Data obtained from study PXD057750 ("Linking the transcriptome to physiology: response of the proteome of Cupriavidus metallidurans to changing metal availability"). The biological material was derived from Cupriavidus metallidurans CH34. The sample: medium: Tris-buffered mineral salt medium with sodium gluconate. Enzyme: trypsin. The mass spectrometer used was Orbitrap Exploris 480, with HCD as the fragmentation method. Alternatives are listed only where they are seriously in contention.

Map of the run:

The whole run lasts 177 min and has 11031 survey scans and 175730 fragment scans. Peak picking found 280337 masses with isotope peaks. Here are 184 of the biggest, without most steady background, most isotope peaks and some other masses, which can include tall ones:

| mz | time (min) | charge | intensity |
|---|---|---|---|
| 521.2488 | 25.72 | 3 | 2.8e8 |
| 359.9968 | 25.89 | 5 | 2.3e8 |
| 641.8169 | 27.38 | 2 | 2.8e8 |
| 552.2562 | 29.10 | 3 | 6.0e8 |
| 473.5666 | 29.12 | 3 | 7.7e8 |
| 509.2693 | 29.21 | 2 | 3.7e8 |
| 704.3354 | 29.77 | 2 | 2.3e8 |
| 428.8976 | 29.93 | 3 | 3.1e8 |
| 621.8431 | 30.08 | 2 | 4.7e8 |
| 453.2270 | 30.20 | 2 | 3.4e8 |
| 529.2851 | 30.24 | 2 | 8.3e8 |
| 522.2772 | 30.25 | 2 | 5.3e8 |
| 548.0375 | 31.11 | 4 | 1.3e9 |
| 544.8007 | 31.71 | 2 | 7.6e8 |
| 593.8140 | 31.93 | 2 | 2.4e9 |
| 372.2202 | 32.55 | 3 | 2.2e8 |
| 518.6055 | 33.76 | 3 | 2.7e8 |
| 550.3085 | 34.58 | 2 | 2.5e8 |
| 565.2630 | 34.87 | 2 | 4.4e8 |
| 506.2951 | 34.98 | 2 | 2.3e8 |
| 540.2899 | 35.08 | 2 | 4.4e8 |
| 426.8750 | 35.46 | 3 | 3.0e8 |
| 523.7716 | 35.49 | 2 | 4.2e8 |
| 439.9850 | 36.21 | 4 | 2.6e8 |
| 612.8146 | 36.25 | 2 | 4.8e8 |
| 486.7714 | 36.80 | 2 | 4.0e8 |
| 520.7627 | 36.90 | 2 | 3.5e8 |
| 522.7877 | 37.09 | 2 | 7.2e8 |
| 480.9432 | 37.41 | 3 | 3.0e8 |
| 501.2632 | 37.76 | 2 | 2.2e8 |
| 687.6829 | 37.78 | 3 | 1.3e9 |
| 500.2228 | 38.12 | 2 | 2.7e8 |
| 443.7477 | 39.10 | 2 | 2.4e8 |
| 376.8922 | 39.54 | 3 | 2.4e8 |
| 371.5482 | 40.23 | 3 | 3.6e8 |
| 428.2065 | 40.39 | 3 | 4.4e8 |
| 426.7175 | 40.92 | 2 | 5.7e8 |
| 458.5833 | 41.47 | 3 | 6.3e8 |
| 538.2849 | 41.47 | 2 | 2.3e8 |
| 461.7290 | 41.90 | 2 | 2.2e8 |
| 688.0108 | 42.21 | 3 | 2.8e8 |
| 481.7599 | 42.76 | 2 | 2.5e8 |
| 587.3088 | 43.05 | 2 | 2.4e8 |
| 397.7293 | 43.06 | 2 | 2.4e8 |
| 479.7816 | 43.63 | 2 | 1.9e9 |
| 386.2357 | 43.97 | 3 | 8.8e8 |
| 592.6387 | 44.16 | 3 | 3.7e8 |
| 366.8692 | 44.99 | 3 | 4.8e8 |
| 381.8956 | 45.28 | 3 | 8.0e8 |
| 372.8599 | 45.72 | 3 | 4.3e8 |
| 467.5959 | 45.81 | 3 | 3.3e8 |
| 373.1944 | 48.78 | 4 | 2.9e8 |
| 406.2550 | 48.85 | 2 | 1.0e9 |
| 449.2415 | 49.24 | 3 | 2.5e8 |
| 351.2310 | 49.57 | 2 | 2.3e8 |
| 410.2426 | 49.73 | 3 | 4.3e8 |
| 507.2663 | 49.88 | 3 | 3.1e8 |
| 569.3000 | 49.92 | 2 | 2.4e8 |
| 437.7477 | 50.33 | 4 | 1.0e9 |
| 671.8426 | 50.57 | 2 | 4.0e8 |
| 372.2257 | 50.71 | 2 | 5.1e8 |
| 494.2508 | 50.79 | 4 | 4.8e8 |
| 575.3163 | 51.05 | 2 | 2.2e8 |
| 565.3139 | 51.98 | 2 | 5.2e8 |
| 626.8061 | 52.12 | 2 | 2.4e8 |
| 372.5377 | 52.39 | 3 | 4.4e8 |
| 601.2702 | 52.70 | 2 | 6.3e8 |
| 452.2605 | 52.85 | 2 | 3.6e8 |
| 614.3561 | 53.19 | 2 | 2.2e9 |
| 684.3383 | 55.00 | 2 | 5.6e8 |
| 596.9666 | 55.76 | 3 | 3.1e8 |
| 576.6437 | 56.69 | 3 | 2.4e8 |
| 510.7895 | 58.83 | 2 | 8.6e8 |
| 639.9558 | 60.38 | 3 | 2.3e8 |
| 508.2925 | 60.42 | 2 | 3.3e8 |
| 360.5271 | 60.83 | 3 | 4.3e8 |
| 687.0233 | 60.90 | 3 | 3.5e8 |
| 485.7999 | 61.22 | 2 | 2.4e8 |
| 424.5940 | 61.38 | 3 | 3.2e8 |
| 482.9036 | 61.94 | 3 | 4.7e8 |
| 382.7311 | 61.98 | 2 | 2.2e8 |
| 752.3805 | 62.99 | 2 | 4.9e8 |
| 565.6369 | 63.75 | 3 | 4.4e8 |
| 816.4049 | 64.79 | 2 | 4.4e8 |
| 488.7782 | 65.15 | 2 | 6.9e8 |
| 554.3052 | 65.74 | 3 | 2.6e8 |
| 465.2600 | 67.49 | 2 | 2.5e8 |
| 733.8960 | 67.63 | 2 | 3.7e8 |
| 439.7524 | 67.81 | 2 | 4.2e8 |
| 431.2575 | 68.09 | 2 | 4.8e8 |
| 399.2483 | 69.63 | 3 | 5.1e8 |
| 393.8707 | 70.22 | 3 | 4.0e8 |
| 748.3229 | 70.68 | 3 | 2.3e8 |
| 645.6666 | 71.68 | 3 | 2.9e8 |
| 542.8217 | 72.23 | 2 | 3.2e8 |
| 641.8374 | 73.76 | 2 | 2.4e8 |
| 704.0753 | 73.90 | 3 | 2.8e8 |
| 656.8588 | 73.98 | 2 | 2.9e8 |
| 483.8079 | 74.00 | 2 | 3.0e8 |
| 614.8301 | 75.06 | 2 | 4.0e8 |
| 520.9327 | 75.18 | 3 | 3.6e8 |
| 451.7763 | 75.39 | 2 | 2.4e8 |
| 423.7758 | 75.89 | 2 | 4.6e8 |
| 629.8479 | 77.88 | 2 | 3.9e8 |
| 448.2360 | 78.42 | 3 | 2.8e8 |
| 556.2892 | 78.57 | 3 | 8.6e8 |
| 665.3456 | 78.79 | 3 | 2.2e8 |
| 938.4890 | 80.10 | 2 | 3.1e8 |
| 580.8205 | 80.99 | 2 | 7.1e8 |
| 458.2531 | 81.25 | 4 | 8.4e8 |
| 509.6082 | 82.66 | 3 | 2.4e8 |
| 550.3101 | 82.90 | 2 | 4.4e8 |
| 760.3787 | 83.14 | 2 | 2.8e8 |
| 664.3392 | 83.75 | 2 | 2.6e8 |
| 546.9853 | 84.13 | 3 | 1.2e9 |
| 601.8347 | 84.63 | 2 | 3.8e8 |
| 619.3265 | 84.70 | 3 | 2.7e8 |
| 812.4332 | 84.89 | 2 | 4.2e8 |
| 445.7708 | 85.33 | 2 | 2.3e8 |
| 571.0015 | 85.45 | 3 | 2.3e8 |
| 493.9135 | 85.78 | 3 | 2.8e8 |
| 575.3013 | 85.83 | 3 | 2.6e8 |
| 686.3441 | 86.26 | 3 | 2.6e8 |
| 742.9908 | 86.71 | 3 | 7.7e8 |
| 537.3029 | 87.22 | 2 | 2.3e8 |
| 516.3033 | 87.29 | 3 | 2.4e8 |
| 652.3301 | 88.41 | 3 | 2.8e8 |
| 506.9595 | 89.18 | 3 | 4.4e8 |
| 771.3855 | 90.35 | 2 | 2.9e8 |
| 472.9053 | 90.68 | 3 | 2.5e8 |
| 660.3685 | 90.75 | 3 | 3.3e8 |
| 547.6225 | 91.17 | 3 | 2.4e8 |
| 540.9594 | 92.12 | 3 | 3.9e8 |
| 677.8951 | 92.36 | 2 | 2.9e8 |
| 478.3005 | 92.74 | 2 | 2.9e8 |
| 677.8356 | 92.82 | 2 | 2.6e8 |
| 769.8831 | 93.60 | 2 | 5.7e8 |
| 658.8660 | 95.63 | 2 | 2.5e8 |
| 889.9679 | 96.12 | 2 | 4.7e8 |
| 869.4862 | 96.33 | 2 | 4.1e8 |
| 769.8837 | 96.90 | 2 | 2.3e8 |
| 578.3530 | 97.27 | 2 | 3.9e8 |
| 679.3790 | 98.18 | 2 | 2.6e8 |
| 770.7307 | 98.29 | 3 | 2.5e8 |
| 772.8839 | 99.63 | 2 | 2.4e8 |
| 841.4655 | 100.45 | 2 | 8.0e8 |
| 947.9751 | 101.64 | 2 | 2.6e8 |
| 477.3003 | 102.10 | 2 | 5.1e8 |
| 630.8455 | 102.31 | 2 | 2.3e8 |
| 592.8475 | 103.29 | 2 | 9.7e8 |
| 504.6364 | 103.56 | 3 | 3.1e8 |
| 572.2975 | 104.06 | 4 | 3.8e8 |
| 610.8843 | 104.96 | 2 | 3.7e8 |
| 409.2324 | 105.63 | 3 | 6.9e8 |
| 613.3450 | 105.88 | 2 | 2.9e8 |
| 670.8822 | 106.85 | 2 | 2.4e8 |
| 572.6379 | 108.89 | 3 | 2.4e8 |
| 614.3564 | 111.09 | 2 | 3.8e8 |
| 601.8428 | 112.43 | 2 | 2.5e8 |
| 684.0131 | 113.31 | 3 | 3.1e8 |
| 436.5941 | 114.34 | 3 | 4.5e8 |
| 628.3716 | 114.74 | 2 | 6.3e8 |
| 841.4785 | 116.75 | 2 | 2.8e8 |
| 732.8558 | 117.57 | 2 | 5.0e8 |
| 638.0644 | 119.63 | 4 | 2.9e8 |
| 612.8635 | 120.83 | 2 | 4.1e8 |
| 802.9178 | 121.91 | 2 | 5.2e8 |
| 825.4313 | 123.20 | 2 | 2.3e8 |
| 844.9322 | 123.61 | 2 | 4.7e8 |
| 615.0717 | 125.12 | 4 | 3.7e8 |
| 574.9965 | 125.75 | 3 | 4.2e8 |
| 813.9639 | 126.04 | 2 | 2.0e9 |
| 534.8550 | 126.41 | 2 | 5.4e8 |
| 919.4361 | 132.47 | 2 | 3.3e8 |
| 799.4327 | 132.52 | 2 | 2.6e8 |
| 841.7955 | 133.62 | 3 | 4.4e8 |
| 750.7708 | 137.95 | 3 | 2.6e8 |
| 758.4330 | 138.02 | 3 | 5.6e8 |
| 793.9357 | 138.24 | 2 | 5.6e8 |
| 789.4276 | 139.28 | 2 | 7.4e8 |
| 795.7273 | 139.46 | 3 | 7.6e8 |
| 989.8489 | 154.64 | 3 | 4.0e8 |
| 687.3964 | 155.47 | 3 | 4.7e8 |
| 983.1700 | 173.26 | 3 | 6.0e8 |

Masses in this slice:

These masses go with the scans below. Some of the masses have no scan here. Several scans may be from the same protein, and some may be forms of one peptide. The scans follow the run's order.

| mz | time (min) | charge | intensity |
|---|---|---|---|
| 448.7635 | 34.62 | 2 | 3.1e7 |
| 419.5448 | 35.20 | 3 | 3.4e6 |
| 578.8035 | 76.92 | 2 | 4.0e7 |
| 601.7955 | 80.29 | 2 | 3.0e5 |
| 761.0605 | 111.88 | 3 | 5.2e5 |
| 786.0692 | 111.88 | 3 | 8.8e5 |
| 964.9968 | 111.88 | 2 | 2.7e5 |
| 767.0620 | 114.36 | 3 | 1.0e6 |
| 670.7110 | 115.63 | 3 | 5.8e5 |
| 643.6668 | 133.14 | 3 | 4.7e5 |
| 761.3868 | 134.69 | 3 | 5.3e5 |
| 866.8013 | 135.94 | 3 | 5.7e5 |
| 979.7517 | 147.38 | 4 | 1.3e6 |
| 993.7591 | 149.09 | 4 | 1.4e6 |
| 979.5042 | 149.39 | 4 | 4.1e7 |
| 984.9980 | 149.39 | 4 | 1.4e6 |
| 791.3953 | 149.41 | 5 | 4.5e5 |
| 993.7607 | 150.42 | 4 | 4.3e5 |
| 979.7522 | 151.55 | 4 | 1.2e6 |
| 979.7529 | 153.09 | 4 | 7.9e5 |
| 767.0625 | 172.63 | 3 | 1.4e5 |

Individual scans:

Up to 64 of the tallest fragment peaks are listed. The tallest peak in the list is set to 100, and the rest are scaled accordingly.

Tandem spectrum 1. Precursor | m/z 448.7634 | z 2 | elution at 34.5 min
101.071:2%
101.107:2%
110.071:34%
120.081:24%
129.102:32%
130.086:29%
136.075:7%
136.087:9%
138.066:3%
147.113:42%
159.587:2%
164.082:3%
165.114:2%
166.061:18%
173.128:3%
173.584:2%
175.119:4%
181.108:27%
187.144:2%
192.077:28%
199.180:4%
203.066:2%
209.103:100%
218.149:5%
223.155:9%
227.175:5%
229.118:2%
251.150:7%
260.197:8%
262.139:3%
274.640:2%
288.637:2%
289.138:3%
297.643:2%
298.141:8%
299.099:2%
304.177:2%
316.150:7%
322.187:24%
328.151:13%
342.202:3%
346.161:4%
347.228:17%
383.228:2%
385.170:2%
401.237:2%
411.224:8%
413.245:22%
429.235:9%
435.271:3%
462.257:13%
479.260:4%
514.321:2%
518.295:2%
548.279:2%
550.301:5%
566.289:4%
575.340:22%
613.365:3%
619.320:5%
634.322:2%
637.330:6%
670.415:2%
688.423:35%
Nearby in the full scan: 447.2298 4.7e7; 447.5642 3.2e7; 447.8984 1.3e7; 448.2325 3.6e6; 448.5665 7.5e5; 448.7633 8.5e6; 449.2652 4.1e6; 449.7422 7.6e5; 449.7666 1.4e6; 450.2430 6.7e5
Interpreted peaks:
  147.113 y1
  260.197 y2
  347.228 y3
  462.257 y4
  575.340 y5
  688.423 y6
  413.245 y7²⁺
  209.103 b2
  322.187 b3
  435.271 b4
  550.301 b5
  637.330 b6
  129.102 y1-H2O
  130.086 y1-NH3
  670.415 y6-H2O
  304.177 b3-H2O
  619.320 b6-H2O
  181.108 a2
  199.180 int II-CO
  203.066 int DS
  223.155 int HI-CO
  227.175 int II
  229.118 int ID
  251.150 int HI
  298.141 int IDS-H2O
  316.150 int IDS
  342.202 int IID
  429.235 int IIDS
  479.260 int HIID
  101.107 K immonium
  110.071 H immonium
Candidates, best first:
#1 AHIIDSLK [0.99]
Protein: Ferredoxin--NADP reductase 2 (Rmet_2452, Q1LKJ7)

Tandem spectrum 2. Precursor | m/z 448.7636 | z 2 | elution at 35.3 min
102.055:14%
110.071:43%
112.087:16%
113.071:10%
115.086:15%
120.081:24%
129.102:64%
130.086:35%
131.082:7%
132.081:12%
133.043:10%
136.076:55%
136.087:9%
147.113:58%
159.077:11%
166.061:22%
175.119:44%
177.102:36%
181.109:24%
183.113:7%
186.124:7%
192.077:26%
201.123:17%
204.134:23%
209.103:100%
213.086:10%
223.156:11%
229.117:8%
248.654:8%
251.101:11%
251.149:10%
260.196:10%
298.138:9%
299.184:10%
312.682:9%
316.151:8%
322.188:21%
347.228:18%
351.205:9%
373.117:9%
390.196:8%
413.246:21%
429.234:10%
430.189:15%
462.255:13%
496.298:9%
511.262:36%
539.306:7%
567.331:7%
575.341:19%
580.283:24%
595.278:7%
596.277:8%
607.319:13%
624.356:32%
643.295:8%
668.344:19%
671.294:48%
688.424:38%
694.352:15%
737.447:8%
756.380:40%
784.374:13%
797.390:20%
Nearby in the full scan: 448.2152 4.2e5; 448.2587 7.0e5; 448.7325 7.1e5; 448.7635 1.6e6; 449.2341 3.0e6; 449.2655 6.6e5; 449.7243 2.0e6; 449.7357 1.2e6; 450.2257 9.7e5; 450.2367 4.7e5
The same precursor as scan 1. The peaks in common include scan 1's b3, y1, y2, y3, y4, y5, y6 and y7²⁺.
Interpreted peaks:
  147.113 y1
  260.196 y2
  347.228 y3
  462.255 y4
  575.341 y5
  688.424 y6
  413.246 y7²⁺
  209.103 b2
  322.188 b3
  129.102 y1-H2O
  130.086 y1-NH3
  181.109 a2
  298.138 int IDS-H2O
  316.151 int IDS
  429.234 int IIDS
  110.071 H immonium
Candidates, best first:
#1 AHIIDSLK [0.99]
Protein: Ferredoxin--NADP reductase 2 (Rmet_2452, Q1LKJ7)

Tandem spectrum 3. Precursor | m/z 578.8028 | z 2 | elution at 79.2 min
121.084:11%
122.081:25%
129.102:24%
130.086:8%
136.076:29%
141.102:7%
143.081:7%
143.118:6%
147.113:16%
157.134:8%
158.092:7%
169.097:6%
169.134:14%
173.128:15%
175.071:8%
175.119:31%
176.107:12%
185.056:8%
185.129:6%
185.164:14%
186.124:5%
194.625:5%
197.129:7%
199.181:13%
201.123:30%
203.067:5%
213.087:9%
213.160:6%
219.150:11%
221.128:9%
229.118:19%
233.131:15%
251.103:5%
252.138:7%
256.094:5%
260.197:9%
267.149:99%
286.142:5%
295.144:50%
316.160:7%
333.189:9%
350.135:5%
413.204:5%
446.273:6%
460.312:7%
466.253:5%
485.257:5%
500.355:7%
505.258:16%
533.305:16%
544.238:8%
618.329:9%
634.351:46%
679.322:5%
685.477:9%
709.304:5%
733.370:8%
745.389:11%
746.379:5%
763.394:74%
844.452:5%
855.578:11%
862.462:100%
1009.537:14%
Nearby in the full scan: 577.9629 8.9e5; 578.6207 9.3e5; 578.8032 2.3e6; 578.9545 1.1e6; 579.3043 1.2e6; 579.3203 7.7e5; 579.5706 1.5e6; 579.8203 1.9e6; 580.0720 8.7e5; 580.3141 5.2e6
Interpreted peaks:
  175.119 y1
  333.189 y3
  446.273 y4
  533.305 y5
  634.351 y6
  763.394 y7
  862.462 y8
  1009.537 y9
  295.144 b2
  158.092 y1-NH3
  316.160 y3-NH3
  745.389 y7-H2O
  844.452 y8-H2O
  267.149 a2
  173.128 int SL-CO
  201.123 int SL
  229.118 int VE
Candidates, best first:
#1 FFVETSLGTR [0.99]
Protein: Ferredoxin--NADP reductase 2 (Rmet_2452, Q1LKJ7)

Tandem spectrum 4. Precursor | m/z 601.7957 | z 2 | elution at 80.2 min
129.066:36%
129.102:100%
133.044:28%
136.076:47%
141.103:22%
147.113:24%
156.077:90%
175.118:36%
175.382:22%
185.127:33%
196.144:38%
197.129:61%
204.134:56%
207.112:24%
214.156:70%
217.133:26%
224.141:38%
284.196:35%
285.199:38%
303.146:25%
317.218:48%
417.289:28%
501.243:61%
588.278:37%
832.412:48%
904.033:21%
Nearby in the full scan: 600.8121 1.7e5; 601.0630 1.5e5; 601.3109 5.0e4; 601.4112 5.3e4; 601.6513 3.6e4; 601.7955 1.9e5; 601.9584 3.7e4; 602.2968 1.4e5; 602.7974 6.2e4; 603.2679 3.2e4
Interpreted peaks:
  156.077 y1
  303.146 y2
  501.243 y4
  588.278 y5
  224.141 b2-H2O
  214.156 a2
Candidates, best first:
#1 QIEPFSPTFH [0.99]
Protein: Ferredoxin--NADP reductase 2 (Rmet_2452, Q1LKJ7)

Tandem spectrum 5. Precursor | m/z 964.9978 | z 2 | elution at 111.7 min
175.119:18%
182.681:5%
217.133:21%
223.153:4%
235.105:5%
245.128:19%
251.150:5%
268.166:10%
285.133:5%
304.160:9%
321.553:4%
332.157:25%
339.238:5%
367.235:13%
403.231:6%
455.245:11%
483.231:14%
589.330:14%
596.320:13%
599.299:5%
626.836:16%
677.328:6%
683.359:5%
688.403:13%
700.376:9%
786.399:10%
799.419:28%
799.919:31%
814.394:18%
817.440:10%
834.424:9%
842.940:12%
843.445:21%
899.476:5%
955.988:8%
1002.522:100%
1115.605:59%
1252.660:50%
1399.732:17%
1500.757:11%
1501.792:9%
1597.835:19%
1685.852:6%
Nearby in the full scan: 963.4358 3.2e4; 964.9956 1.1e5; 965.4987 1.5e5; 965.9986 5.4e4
Interpreted peaks:
  175.119 y1
  304.160 y2
  403.231 y3
  589.330 y5
  688.403 y6
  817.440 y7
  1002.522 y9
  1115.605 y10
  1252.660 y11
  626.836 y11²⁺
  1399.732 y12
  700.376 y12²⁺
  1597.835 y14
  799.419 y14²⁺
  842.940 y15²⁺
  245.128 b2
  332.157 b3
  677.328 b6
  814.394 b7
  834.424 y15-NH3²⁺
  217.133 a2
  786.399 a7
  955.988 parent-H2O²⁺
  223.153 int HL-CO
  251.150 int HL
  285.133 int FH
  483.231 int PTFH
  596.320 int PTFHL
  799.919 y14²⁺+i
  843.445 y15²⁺+i
Candidates, best first:
#1 PFSPTFHLGQEVSVVER [0.99]
Protein: Ferredoxin--NADP reductase 2 (Rmet_2452, Q1LKJ7)

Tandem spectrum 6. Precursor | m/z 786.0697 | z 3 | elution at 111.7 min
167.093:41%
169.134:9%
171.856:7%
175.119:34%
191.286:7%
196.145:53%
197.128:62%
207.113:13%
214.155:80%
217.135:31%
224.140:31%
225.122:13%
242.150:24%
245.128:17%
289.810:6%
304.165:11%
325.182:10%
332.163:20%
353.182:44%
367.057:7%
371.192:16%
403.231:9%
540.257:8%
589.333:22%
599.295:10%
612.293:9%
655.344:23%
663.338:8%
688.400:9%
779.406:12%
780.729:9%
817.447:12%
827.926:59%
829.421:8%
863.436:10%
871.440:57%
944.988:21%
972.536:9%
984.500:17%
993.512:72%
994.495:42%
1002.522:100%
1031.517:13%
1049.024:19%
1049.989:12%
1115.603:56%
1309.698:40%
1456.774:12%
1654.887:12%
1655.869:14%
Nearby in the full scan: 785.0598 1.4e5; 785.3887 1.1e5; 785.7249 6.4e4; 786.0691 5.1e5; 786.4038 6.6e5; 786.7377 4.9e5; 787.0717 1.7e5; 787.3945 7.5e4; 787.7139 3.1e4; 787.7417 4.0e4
Against scan 5, the neutral mass is about 427.21 Da heavier. The two peak together, so the shorter may have broken off the longer in the ion source. The peaks in common include scan 5's y1, y2, y3, y5, y6, y7, y9 and y10.
Interpreted peaks:
  175.119 y1
  304.165 y2
  403.231 y3
  589.333 y5
  688.400 y6
  817.447 y7
  1002.522 y9
  1115.603 y10
  1309.698 y11
  655.344 y11²⁺
  1456.774 y12
  779.406 y13²⁺
  1654.887 y14
  827.926 y14²⁺
  871.440 y15²⁺
  944.988 y16²⁺
  993.512 y17²⁺
  242.150 b2
  371.192 b3
  984.500 y9-H2O
  1049.024 y18-H2O²⁺
  224.140 b2-H2O
  225.122 b2-NH3
  353.182 b3-H2O
  612.293 b10-H2O²⁺
  214.155 a2
  217.135 int PF-CO
  245.128 int PF
  332.163 int PFS
  540.257 int PTFH(cam)
Candidates, best first:
#1 QIEPFSPTFH(cam)LGQEVSVVER [0.90]
Protein: Ferredoxin--NADP reductase 2 (Rmet_2452, Q1LKJ7)

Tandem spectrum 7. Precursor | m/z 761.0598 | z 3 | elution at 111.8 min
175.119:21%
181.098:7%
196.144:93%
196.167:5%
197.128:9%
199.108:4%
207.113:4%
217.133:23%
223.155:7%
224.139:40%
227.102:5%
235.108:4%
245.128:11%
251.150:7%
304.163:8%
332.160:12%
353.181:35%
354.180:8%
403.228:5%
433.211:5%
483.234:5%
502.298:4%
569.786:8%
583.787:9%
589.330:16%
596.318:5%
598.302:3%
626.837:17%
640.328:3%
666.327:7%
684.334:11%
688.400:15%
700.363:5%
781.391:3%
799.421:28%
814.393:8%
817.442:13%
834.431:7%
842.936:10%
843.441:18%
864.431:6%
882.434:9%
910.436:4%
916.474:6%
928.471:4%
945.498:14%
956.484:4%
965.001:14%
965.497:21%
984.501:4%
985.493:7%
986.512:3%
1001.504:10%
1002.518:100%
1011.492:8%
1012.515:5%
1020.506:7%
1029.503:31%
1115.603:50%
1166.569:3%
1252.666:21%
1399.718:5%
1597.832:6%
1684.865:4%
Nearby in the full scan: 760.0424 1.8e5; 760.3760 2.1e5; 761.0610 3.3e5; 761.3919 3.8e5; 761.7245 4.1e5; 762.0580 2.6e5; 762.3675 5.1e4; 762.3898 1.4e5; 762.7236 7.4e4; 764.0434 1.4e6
Against scan 6, this peptide measures about 75.03 Da lighter. Shared peaks include that scan's y1, y2, y3, y5, y6, y7, y9 and y10.
Interpreted peaks:
  175.119 y1
  304.163 y2
  403.228 y3
  502.298 y4
  589.330 y5
  688.400 y6
  817.442 y7
  945.498 y8
  1002.518 y9
  1115.603 y10
  1252.666 y11
  626.837 y11²⁺
  1399.718 y12
  700.363 y12²⁺
  1597.832 y14
  799.421 y14²⁺
  1684.865 y15
  842.936 y15²⁺
  916.474 y16²⁺
  965.001 y17²⁺
  1020.506 y18²⁺
  353.181 b3
  684.334 b6
  781.391 b7
  882.434 b8
  1029.503 b9
  1166.569 b10
  583.787 b10²⁺
  640.328 b11²⁺
  928.471 y8-NH3
  984.501 y9-H2O
  985.493 y9-NH3
  834.431 y15-NH3²⁺
  956.484 y17-NH3²⁺
  224.139 b2-H2O
  433.211 b4-NH3
  666.327 b6-H2O
  864.431 b8-H2O
  1011.492 b9-H2O
  1001.504 a9
  181.098 int PT-H2O
  199.108 int PT
  207.113 int FS-CO
  217.133 int PF-CO
  223.155 int HL-CO
  235.108 int FS
  245.128 int PF
  251.150 int HL
  332.160 int PFS
  483.234 int PTFH
  596.318 int PTFHL
  843.441 y15²⁺+i
  965.497 y17²⁺+i
Candidates, best first:
#1 QIE(-h2o)PFSPTFHLGQEVSVVER [0.75]
Protein: Ferredoxin--NADP reductase 2 (Rmet_2452, Q1LKJ7), if the peptide is right

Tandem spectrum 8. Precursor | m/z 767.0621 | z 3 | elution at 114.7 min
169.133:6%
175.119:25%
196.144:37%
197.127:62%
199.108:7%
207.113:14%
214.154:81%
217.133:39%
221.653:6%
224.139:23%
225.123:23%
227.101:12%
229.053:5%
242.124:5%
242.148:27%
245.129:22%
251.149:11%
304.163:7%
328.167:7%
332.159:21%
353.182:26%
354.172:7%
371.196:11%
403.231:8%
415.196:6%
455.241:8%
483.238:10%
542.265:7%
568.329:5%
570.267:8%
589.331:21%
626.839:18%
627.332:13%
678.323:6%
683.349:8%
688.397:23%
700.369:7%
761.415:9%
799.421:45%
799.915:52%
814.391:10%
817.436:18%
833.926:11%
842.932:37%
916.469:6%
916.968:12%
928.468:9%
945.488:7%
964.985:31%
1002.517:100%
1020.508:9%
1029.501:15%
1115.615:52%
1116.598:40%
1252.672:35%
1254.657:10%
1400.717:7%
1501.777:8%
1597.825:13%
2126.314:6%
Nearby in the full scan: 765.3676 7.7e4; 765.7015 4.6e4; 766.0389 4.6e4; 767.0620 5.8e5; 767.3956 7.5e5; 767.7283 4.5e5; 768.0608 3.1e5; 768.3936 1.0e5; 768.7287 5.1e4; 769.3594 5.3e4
Against scan 6, this peptide measures about 57.02 Da lighter. Recurring here: scan 6's y1, y2, y3, y5, y6, y7, y9 and y10. Moved by the same mass, divided by the ion's charge: scan 6's y11 to 1252.672, y11²⁺ to 626.839, y14²⁺ to 799.421, y15²⁺ to 842.932, y16²⁺ to 916.469.
Interpreted peaks:
  175.119 y1
  304.163 y2
  403.231 y3
  589.331 y5
  688.397 y6
  817.436 y7
  945.488 y8
  1002.517 y9
  1115.615 y10
  1252.672 y11
  626.839 y11²⁺
  700.369 y12²⁺
  1597.825 y14
  799.421 y14²⁺
  842.932 y15²⁺
  916.469 y16²⁺
  964.985 y17²⁺
  1029.501 y18²⁺
  242.148 b2
  371.196 b3
  928.468 y8-NH3
  833.926 y15-H2O²⁺
  1020.508 y18-H2O²⁺
  224.139 b2-H2O
  225.123 b2-NH3
  353.182 b3-H2O
  354.172 b3-NH3
  214.154 a2
  199.108 int PT
  217.133 int PF-CO
  227.101 int EP
  245.129 int PF
  251.149 int HL
  332.159 int PFS
  455.241 int FHLG
  483.238 int PTFH
  916.968 y16²⁺+i
Candidates, best first:
#1 QIEPFSPTFHLGQEVSVVER [0.99]
Protein: Ferredoxin--NADP reductase 2 (Rmet_2452, Q1LKJ7)

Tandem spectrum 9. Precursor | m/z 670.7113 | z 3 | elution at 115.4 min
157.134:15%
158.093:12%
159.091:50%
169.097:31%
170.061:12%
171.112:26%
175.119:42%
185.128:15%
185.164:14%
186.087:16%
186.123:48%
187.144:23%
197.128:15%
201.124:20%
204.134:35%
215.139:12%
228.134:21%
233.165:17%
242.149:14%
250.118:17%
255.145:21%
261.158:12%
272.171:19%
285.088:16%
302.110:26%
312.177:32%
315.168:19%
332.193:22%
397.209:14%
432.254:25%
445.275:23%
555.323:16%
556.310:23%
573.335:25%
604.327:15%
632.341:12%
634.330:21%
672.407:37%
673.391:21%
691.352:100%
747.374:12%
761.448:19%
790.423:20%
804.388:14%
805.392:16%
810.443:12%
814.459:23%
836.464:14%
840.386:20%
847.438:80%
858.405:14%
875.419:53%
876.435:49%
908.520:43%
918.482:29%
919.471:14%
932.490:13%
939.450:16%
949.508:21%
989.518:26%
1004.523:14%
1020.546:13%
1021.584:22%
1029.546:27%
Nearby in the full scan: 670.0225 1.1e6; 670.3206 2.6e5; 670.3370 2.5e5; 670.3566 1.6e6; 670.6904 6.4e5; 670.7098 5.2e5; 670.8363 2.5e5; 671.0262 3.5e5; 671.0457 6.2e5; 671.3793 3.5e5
Interpreted peaks:
  175.119 y1
  272.171 y2
  634.330 y5
  691.352 y6
  790.423 y7
  847.438 y8
  918.482 y9
  989.518 y10
  261.158 b2
  761.448 b6
  908.520 b7
  158.093 y1-NH3
  255.145 y2-NH3
  573.335 b10-H2O²⁺
  233.165 a2
  228.134 int AGV
Candidates, best first:
#1 FITK(cam)TIFIAAGVGSFQPR [0.65]
Protein: Ferredoxin--NADP reductase 2 (Rmet_2452, Q1LKJ7), if the peptide is right

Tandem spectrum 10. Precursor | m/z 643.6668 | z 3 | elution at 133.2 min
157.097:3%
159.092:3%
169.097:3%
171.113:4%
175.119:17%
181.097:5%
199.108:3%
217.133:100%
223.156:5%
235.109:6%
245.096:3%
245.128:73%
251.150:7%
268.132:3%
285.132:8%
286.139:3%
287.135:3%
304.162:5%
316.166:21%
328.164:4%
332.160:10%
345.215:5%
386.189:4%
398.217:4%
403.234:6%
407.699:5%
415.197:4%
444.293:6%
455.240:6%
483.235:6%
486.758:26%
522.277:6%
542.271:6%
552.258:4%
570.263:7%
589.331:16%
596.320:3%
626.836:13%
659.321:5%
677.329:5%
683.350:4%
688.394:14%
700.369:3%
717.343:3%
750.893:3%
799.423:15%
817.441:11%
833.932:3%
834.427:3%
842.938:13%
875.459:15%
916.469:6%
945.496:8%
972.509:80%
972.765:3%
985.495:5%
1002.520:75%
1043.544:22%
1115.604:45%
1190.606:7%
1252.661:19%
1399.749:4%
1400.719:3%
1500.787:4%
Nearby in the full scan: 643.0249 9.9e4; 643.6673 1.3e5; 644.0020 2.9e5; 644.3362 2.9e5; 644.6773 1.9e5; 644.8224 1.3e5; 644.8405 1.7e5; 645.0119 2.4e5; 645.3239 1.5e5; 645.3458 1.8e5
The same neutral mass as scan 5, in a different charge state, but 22 min later. Shared peaks include scan 5's y7, y9, y10, y11, y11²⁺, y12²⁺, y14²⁺ and y15²⁺.
Interpreted peaks:
  175.119 y1
  304.162 y2
  403.234 y3
  589.331 y5
  688.394 y6
  817.441 y7
  945.496 y8
  1002.520 y9
  1115.604 y10
  1252.661 y11
  626.836 y11²⁺
  700.369 y12²⁺
  1500.787 y13
  750.893 y13²⁺
  799.423 y14²⁺
  842.938 y15²⁺
  916.469 y16²⁺
  245.128 b2
  332.160 b3
  677.329 b6
  407.699 b7²⁺
  287.135 y2-NH3
  985.495 y9-NH3
  833.932 y15-H2O²⁺
  834.427 y15-NH3²⁺
  659.321 b6-H2O
  455.240 b8-H2O²⁺
  217.133 a2
  171.113 int LG
  181.097 int PT-H2O
  199.108 int PT
  223.156 int HL-CO
  235.109 int FS
  251.150 int HL
  268.132 int SPT-H2O
  285.132 int FH
  286.139 int SPT
  398.217 int FHL
  483.235 int PTFH
  596.320 int PTFHL
Candidates, best first:
#1 PFSPTFHLGQEVSVVER [0.99]
Protein: Ferredoxin--NADP reductase 2 (Rmet_2452, Q1LKJ7)

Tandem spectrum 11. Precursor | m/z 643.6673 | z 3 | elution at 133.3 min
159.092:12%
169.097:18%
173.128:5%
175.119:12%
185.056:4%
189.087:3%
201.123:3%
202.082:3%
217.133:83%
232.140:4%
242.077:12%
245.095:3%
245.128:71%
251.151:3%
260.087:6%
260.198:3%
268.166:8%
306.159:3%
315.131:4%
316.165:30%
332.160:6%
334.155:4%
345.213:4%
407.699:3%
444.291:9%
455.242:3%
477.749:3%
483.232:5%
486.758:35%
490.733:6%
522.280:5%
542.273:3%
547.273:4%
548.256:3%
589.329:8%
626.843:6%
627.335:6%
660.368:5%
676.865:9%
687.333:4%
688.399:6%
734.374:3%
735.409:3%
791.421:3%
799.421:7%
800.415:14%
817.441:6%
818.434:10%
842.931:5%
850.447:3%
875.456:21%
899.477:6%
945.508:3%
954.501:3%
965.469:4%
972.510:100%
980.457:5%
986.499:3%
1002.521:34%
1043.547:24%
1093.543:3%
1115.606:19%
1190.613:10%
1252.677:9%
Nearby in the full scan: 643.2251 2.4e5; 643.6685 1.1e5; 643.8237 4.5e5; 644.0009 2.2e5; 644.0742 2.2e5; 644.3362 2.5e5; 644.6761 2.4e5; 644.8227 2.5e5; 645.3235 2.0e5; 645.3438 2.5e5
Same neutral mass as scan 5, in a different charge state, but 22 min later. Recurring here: that scan's y1, y5, y6, y7, y9, y10, y14²⁺ and y15²⁺.
Interpreted peaks:
  175.119 y1
  589.329 y5
  688.399 y6
  817.441 y7
  945.508 y8
  1002.521 y9
  1115.606 y10
  799.421 y14²⁺
  842.931 y15²⁺
  245.128 b2
  332.160 b3
  407.699 b7²⁺
  800.415 y7-NH3
  217.133 a2
  251.151 int HL
  315.131 int GQE
  455.242 int FHLG
  483.232 int PTFH
Candidates, best first:
#1 PFSPTFHLGQEVSVVER [0.99]
Protein: Ferredoxin--NADP reductase 2 (Rmet_2452, Q1LKJ7)

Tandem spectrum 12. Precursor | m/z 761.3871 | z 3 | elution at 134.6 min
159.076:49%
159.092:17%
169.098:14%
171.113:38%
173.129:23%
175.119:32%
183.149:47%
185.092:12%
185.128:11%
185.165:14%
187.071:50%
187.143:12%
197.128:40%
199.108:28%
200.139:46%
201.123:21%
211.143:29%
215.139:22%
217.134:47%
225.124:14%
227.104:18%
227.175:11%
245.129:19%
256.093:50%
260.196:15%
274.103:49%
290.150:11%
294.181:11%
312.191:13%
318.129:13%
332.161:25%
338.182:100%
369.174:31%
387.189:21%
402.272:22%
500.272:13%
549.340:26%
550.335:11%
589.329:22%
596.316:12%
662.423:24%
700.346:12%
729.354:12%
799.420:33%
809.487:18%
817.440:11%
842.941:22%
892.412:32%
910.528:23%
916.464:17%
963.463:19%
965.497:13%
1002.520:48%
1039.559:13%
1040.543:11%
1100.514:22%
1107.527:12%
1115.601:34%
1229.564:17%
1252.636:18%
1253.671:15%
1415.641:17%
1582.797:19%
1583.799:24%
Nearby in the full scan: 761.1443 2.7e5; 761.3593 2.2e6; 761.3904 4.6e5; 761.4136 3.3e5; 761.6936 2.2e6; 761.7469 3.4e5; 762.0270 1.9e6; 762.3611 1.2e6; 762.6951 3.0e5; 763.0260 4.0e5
Against scan 8, this peptide measures about 17.03 Da lighter. Recurring here: that scan's y1, y5, y7, y9, y10, y14²⁺, y15²⁺ and y16²⁺. Shifted by that mass: that scan's b2 to 225.124.
Interpreted peaks:
  175.119 y1
  589.329 y5
  817.440 y7
  1002.520 y9
  1115.601 y10
  799.420 y14²⁺
  842.941 y15²⁺
  916.464 y16²⁺
  225.124 b2
  197.128 a2
Candidates, best first:
#1 (pyro)-QIEPFSPTFHLGQEVSVVER [0.90]
Protein: Ferredoxin--NADP reductase 2 (Rmet_2452, Q1LKJ7)
Apparently also in the isolation window: DASLIAKPTSEEETFLFAAIK/3 at m/z 761.07, with b2 187.071, y2 260.196, b3 274.103, b4 387.189, y4 402.272, b5 500.272, y5 549.340, y6 662.423, y7 809.487, y14 1582.797

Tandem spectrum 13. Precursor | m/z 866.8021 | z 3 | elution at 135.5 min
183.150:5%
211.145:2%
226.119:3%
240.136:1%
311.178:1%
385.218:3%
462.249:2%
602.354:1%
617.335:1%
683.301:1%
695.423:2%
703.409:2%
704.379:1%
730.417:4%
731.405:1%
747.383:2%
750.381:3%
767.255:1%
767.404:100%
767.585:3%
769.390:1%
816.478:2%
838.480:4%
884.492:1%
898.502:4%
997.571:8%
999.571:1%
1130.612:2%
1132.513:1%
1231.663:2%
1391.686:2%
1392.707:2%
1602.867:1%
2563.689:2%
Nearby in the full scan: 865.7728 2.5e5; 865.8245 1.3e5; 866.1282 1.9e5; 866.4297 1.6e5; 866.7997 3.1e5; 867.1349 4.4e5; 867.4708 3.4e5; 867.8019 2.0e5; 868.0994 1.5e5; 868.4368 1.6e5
Interpreted peaks:
  602.354 y5
  703.409 y6
  816.478 y7
  1130.612 y10
  1231.663 y11
  1391.686 y12
  617.335 b5
  730.417 b6
  898.502 b8
  997.571 b9
Candidates, best first:
#1 KPIYDIPAVPIC(cam)TGQELTDNLLK [0.90]
Protein: Ferredoxin--NADP reductase 2 (Rmet_2452, Q1LKJ7)

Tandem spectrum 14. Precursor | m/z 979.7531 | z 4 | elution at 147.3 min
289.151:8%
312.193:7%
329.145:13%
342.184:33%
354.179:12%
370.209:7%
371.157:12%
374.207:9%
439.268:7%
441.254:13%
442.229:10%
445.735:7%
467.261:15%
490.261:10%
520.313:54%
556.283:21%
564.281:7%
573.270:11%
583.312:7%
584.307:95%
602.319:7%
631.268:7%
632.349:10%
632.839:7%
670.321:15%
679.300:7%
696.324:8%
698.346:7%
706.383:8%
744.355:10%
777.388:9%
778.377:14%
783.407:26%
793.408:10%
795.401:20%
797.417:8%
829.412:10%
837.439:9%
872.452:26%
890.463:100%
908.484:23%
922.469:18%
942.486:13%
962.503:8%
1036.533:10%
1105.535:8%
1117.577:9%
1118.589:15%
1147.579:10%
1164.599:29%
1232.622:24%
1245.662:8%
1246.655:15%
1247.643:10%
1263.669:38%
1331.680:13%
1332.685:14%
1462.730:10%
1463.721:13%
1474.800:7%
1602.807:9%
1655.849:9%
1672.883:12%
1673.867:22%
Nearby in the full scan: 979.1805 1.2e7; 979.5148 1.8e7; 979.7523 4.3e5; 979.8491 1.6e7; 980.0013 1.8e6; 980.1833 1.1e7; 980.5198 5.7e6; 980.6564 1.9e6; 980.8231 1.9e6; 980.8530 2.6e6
Interpreted peaks: -
Candidates, best first: no confident match

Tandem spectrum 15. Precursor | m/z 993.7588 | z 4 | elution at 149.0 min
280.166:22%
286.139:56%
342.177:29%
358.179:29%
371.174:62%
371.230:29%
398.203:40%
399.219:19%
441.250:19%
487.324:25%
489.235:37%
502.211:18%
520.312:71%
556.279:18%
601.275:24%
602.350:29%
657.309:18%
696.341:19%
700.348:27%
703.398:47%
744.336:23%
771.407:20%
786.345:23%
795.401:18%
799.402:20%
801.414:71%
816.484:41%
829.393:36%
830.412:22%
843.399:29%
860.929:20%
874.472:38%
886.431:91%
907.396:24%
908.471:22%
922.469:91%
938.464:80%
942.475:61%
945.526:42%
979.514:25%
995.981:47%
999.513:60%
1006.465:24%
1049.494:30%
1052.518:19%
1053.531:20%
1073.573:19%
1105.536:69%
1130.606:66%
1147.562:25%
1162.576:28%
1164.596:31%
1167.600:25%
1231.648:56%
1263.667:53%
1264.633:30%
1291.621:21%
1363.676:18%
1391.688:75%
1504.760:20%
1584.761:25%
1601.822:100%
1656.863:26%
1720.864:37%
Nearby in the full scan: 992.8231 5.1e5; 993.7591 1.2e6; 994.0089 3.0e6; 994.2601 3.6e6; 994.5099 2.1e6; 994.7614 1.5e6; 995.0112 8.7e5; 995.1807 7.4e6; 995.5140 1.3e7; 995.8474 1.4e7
Compared with scan 13, this peptide measures about 1373.62 Da heavier. Recurring here: that scan's y5, y6, y7, y10, y11 and y12.
Interpreted peaks:
  487.324 y4
  602.350 y5
  703.398 y6
  816.484 y7
  945.526 y8
  1073.573 y9
  1130.606 y10
  1231.648 y11
  1391.688 y12
  696.341 y12²⁺
  1504.760 y13
  1601.822 y14
  801.414 y14²⁺
  441.250 b5
  601.275 b6
  700.348 b7
  829.393 b8
  942.475 b9
  1105.536 b10
  938.464 b16²⁺
  995.981 b17²⁺
  1052.518 b18²⁺
  342.177 int VGGQ
  371.174 int PIC(cam)
  398.203 int PDK(cam)
  489.235 int LYPD
  771.407 int PDK(cam)PIY
Candidates, best first:
#1 VVGGQC(cam)VELYPDK(cam)PIYDIPAVPIC(cam)TGQELTDNLLK [0.70]
Protein: Ferredoxin--NADP reductase 2 (Rmet_2452, Q1LKJ7), if the peptide is right

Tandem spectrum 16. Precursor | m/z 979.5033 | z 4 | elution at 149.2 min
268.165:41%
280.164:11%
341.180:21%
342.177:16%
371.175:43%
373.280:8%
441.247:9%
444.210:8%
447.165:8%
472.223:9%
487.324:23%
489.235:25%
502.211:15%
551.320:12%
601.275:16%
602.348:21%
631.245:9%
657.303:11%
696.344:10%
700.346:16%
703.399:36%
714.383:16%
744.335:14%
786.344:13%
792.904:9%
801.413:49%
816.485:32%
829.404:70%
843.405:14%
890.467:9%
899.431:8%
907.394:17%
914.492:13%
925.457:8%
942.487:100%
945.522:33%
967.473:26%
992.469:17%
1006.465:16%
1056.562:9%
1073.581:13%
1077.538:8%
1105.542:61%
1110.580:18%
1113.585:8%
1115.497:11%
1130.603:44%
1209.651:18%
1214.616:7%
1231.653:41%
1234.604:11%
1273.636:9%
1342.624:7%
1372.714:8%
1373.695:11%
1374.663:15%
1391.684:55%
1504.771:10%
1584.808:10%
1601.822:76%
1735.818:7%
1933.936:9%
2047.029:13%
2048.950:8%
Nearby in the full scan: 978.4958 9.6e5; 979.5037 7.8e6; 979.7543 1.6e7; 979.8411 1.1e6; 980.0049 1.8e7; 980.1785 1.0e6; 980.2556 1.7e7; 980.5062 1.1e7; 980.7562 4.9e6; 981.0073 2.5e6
Against scan 13, the neutral mass is about 1316.60 Da heavier. Recurring here: that scan's y5, y6, y7, y10, y11 and y12. Shifted by that mass: scan 13's b5 to 1933.936 (b17 here), b6 to 2047.029 (b18 here).
Interpreted peaks:
  373.280 y3
  487.324 y4
  602.348 y5
  703.399 y6
  816.485 y7
  945.522 y8
  1073.581 y9
  1130.603 y10
  1231.653 y11
  1391.684 y12
  696.344 y12²⁺
  1504.771 y13
  1601.822 y14
  801.413 y14²⁺
  441.247 b5
  601.275 b6
  700.346 b7
  1105.542 b10
  1933.936 b17
  967.473 b17²⁺
  2047.029 b18
  1056.562 y9-NH3
  1113.585 y10-NH3
  1214.616 y11-NH3
  1374.663 y12-NH3
  1584.808 y14-NH3
  792.904 y14-NH3²⁺
  925.457 b9-NH3
  1077.538 a10
  268.165 int PAV
  341.180 int PDK
  342.177 int VGGQ
  371.175 int PIC(cam)
  444.210 int LTDN
  447.165 int C(cam)TGQ
  472.223 int PIC(cam)T
  489.235 int LYPD
  551.320 int PDKPI
  657.303 int PIC(cam)TGQ
  714.383 int PDKPIY
Candidates, best first:
#1 VVGGQC(cam)VELYPDKPIYDIPAVPIC(cam)TGQELTDNLLK [0.99]
Protein: Ferredoxin--NADP reductase 2 (Rmet_2452, Q1LKJ7)

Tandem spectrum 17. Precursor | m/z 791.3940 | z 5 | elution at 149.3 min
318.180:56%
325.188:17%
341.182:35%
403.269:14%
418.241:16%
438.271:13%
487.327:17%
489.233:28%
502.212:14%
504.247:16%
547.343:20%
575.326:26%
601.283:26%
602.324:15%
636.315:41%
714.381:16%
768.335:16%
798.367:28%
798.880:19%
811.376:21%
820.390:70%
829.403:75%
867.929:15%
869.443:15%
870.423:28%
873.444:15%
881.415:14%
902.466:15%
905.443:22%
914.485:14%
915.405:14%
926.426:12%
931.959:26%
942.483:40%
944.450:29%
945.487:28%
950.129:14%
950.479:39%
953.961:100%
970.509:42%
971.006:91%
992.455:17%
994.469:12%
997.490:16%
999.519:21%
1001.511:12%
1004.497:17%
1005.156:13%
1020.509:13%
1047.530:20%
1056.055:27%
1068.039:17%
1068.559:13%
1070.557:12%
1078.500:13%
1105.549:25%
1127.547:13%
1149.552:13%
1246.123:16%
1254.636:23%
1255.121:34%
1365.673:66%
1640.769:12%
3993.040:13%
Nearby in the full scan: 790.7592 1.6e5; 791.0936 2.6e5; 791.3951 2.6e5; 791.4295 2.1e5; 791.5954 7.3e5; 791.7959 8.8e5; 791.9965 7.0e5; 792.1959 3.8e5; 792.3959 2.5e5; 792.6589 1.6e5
Interpreted peaks:
  487.327 y4
  820.390 y14²⁺
  905.443 y16²⁺
  953.961 y17²⁺
  1068.039 y19²⁺
  1149.552 y20²⁺
  1254.636 y22²⁺
  950.129 y25³⁺
  1004.497 y26³⁺
  601.283 b6
  829.403 b8
  942.483 b9
  1105.549 b10
  1001.511 y18-H2O²⁺
  1246.123 y22-NH3²⁺
  811.376 b8-H2O
  914.485 a9
  341.182 int PDK
  504.247 int YPDK
  602.324 int PIYDI
Candidates, best first:
#1 VVGGQC(cam)VELYPDKPIYDIPAVPIC(cam)TGQELTDNLLK + a calcium ion in place of two protons (+37.947 Da) (site open) [0.40]
Protein: Ferredoxin--NADP reductase 2 (Rmet_2452, Q1LKJ7), if the peptide is right

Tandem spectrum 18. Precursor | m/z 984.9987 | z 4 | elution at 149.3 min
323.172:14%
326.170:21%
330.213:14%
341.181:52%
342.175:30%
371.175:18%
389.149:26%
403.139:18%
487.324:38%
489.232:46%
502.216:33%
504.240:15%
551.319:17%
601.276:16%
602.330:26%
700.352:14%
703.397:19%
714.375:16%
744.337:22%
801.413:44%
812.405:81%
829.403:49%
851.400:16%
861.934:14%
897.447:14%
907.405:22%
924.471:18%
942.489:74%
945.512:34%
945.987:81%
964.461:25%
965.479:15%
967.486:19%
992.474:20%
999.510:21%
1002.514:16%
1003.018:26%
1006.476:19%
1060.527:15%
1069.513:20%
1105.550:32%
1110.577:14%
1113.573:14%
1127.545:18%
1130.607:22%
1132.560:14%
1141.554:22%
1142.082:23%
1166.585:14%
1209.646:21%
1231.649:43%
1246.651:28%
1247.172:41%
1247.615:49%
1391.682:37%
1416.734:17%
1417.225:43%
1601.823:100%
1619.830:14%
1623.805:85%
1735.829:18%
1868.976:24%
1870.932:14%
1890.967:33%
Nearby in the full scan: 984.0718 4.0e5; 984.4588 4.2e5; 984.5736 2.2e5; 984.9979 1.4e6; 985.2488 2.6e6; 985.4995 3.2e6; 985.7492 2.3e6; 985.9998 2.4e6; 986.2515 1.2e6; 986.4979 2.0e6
Interpreted peaks: -
Candidates, best first: none found

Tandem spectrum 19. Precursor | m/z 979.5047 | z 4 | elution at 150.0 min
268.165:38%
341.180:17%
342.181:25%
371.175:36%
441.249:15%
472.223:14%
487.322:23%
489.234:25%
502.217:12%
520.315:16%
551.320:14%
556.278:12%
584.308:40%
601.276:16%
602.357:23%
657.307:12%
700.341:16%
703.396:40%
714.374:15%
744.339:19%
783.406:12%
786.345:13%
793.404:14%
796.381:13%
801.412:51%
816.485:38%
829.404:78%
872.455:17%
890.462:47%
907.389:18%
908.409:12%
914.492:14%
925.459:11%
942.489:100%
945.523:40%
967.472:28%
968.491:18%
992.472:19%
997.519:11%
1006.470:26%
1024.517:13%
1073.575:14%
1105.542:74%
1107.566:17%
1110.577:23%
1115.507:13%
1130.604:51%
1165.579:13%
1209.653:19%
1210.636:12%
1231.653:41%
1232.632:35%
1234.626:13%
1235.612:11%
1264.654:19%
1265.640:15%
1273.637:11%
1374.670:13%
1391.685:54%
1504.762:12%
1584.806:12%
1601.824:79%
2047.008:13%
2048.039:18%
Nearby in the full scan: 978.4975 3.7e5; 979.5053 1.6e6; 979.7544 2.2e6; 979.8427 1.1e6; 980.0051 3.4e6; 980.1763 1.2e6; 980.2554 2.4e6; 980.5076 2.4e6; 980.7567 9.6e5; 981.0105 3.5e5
Same precursor as scan 16. Shared peaks include that scan's y8, y9, y10, y11, y12, y13, y14 and y14²⁺.
Interpreted peaks:
  487.322 y4
  602.357 y5
  703.396 y6
  816.485 y7
  945.523 y8
  1073.575 y9
  1130.604 y10
  1231.653 y11
  1391.685 y12
  1504.762 y13
  1601.824 y14
  801.412 y14²⁺
  441.249 b5
  601.276 b6
  700.341 b7
  1105.542 b10
  967.472 b17²⁺
  2047.008 b18
  1374.670 y12-NH3
  1584.806 y14-NH3
  925.459 b9-NH3
  268.165 int PAV
  341.180 int PDK
  371.175 int PIC(cam)
  472.223 int PIC(cam)T
  489.234 int LYPD
  551.320 int PDKPI
  657.307 int PIC(cam)TGQ
Candidates, best first:
#1 VVGGQC(cam)VELYPDKPIYDIPAVPIC(cam)TGQELTDNLLK [0.99]
Protein: Ferredoxin--NADP reductase 2 (Rmet_2452, Q1LKJ7)

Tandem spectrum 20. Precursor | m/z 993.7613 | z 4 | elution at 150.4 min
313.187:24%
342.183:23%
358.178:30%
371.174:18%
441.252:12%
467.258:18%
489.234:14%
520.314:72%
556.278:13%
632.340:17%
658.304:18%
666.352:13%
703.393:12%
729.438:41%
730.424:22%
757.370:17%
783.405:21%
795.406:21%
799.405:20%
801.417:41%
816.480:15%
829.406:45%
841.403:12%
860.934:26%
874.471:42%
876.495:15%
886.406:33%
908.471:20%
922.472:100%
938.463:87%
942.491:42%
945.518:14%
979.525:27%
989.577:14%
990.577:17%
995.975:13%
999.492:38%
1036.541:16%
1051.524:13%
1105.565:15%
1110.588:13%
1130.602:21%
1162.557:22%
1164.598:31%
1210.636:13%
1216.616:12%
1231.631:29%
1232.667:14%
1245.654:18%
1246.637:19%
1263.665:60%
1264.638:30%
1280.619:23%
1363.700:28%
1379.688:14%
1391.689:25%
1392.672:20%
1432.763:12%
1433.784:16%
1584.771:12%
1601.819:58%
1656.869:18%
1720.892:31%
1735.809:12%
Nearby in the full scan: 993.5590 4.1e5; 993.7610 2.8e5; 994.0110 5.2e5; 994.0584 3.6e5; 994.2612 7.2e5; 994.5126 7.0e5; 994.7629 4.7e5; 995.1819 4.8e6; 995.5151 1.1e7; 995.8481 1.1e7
Interpreted peaks:
  703.393 y6
  816.480 y7
  945.518 y8
  1130.602 y10
  1231.631 y11
  1391.689 y12
  1601.819 y14
  801.417 y14²⁺
  1105.565 y29³⁺
  313.187 b3
  658.304 b6
  757.370 b7
  886.406 b8
  999.492 b9
  1162.557 b10
  938.463 b16²⁺
  995.975 b17²⁺
  1584.771 y14-NH3
  371.174 int PIC(cam)
  489.234 int LYPD
Candidates, best first:
#1 (cam)-VVGGQC(cam)VELYPDKPIYDIPAVPIC(cam)TGQELTDNLLK [0.35]
Protein: Ferredoxin--NADP reductase 2 (Rmet_2452, Q1LKJ7), if the peptide is right

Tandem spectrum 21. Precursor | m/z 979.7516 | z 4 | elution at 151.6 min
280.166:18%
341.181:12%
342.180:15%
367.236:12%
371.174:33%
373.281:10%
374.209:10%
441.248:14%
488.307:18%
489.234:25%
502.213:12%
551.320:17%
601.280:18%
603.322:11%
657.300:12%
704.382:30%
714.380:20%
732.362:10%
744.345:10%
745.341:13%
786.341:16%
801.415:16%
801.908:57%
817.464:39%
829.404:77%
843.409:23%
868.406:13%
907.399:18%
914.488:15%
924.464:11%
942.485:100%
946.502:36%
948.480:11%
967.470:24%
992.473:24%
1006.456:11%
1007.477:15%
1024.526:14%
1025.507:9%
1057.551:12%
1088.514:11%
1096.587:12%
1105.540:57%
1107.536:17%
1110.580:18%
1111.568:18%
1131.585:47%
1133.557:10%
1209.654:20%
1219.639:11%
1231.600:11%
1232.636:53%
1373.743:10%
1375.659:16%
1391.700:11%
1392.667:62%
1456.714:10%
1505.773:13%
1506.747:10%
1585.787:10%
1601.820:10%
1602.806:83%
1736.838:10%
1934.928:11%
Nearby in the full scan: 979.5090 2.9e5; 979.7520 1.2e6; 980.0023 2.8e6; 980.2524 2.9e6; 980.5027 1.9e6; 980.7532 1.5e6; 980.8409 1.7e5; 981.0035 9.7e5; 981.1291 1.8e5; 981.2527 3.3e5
Against scan 19, this peptide measures about 0.99 Da heavier. The peaks in common include scan 19's b5, b6, b10 and b17²⁺. Shifted by that mass: that scan's y4 to 488.307, y6 to 704.382, y7 to 817.464, y8 to 946.502, y10 to 1131.585.
Interpreted peaks:
  373.281 y3
  488.307 y4
  704.382 y6
  817.464 y7
  946.502 y8
  1131.585 y10
  1232.636 y11
  1392.667 y12
  1505.773 y13
  1602.806 y14
  801.908 y14²⁺
  441.248 b5
  601.280 b6
  942.485 b9
  1105.540 b10
  967.470 b17²⁺
  1057.551 y9-NH3
  1375.659 y12-NH3
  1585.787 y14-NH3
  924.464 b9-H2O
  1088.514 b10-NH3
  341.181 int PDK
  342.180 int VGGQ
  371.174 int PIC(cam)
  374.209 int LYP
  489.234 int LYPD
  551.320 int PDKPI
  657.300 int PIC(cam)TGQ
  714.380 int PDKPIY
Candidates, best first:
#1 VVGGQC(cam)VELYPDKPIYDIPAVPIC(cam)TGQELTDN(deam)LLK [0.90]
Protein: Ferredoxin--NADP reductase 2 (Rmet_2452, Q1LKJ7)

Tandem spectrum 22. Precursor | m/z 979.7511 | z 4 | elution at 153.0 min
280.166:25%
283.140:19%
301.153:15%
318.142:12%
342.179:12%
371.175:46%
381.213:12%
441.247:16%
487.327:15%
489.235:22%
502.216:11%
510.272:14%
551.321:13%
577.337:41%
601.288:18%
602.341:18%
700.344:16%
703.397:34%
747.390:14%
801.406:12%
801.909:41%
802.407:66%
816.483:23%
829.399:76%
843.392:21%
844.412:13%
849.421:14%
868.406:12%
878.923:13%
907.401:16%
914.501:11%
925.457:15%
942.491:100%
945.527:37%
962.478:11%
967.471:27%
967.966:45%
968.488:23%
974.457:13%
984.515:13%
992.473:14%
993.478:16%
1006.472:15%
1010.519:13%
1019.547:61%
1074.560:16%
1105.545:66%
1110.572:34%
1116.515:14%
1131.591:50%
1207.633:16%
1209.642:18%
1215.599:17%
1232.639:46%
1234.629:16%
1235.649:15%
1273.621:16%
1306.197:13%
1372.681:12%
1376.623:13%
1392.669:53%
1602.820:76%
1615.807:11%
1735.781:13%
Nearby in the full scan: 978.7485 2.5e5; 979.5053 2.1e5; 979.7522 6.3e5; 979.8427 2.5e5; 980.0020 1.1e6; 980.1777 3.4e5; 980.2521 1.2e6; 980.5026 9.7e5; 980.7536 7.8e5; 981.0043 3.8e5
The same precursor as scan 21. A modification may sit on another residue here, which would move the fragments between the two sites. The peaks in common include that scan's b6, b10, b17²⁺, y10, y11, y12, y14 and y14²⁺.
Interpreted peaks:
  487.327 y4
  602.341 y5
  703.397 y6
  816.483 y7
  945.527 y8
  1074.560 y9
  1131.591 y10
  1232.639 y11
  1392.669 y12
  1602.820 y14
  801.909 y14²⁺
  441.247 b5
  601.288 b6
  700.344 b7
  829.399 b8
  1105.545 b10
  967.471 b17²⁺
  1215.599 y11-NH3
  925.457 b9-NH3
  342.179 int VGGQ
  371.175 int PIC(cam)
  489.235 int LYPD
  551.321 int PDKPI
  802.407 y14²⁺+i
  967.966 b17²⁺+i
Candidates, best first:
#1 VVGGQC(cam)VELYPDKPIYDIPAVPIC(cam)TGQ(deam)ELTDNLLK [0.90]
Protein: Ferredoxin--NADP reductase 2 (Rmet_2452, Q1LKJ7)

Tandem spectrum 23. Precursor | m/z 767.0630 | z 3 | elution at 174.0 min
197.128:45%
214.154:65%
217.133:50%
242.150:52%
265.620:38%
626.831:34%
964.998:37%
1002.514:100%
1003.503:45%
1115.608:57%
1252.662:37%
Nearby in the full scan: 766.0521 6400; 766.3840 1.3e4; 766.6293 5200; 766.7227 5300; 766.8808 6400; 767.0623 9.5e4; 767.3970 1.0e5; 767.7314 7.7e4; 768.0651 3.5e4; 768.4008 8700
Same precursor as scan 8, but 59 min later. The peaks in common include scan 8's b2, y9, y10, y11, y11²⁺ and y17²⁺.
Interpreted peaks:
  1002.514 y9
  1115.608 y10
  1252.662 y11
  626.831 y11²⁺
  964.998 y17²⁺
  242.150 b2
  214.154 a2
Candidates, best first:
#1 QIEPFSPTFHLGQEVSVVER [0.90]
Protein: Ferredoxin--NADP reductase 2 (Rmet_2452, Q1LKJ7)

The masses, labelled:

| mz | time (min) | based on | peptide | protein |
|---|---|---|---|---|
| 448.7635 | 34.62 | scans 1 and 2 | AHIIDSLK | Rmet_2452 |
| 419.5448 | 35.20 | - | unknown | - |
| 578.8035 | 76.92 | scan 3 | FFVETSLGTR | Rmet_2452 |
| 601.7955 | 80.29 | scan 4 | QIEPFSPTFH | Rmet_2452 |
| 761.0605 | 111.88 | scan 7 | QIE(-h2o)PFSPTFHLGQEVSVVER (uncertain) | Rmet_2452, if the peptide is right |
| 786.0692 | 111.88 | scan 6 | QIEPFSPTFH(cam)LGQEVSVVER | Rmet_2452 |
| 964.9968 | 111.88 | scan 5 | PFSPTFHLGQEVSVVER | Rmet_2452 |
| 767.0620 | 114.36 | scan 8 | QIEPFSPTFHLGQEVSVVER | Rmet_2452 |
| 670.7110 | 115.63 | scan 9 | FITK(cam)TIFIAAGVGSFQPR (uncertain) | Rmet_2452, if the peptide is right |
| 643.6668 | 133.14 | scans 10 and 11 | PFSPTFHLGQEVSVVER | Rmet_2452 |
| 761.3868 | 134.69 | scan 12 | (pyro)-QIEPFSPTFHLGQEVSVVER | Rmet_2452 |
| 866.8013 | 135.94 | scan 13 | KPIYDIPAVPIC(cam)TGQELTDNLLK | Rmet_2452 |
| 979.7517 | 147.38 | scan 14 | unknown | - |
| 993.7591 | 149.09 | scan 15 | VVGGQC(cam)VELYPDK(cam)PIYDIPAVPIC(cam)TGQELTDNLLK (uncertain) | Rmet_2452, if the peptide is right |
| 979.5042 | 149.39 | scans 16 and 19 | VVGGQC(cam)VELYPDKPIYDIPAVPIC(cam)TGQELTDNLLK | Rmet_2452 |
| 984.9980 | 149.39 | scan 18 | unknown | - |
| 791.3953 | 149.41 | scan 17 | VVGGQC(cam)VELYPDKPIYDIPAVPIC(cam)TGQELTDNLLK with a calcium ion in place of two protons (+37.947 Da); the site is not settled (only a guess) | Rmet_2452, if the peptide is right |
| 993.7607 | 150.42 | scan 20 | (cam)-VVGGQC(cam)VELYPDKPIYDIPAVPIC(cam)TGQELTDNLLK (only a guess) | Rmet_2452, if the peptide is right |
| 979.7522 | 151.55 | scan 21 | VVGGQC(cam)VELYPDKPIYDIPAVPIC(cam)TGQELTDN(deam)LLK | Rmet_2452 |
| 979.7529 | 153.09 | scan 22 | VVGGQC(cam)VELYPDKPIYDIPAVPIC(cam)TGQ(deam)ELTDNLLK | Rmet_2452 |
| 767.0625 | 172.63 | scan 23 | QIEPFSPTFHLGQEVSVVER | Rmet_2452 |

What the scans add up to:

- Scans 1, 2, 3, 4, 5, 6, 8, 10, 11, 12, 13, 16, 19, 21, 22 and 23: 7 peptides of Ferredoxin--NADP reductase 2 (Rmet_2452, Q1LKJ7). These scans cover residues 52-114 and 120-129 of its 367 residues. Scans 7, 9, 15, 17 and 20 may belong here too.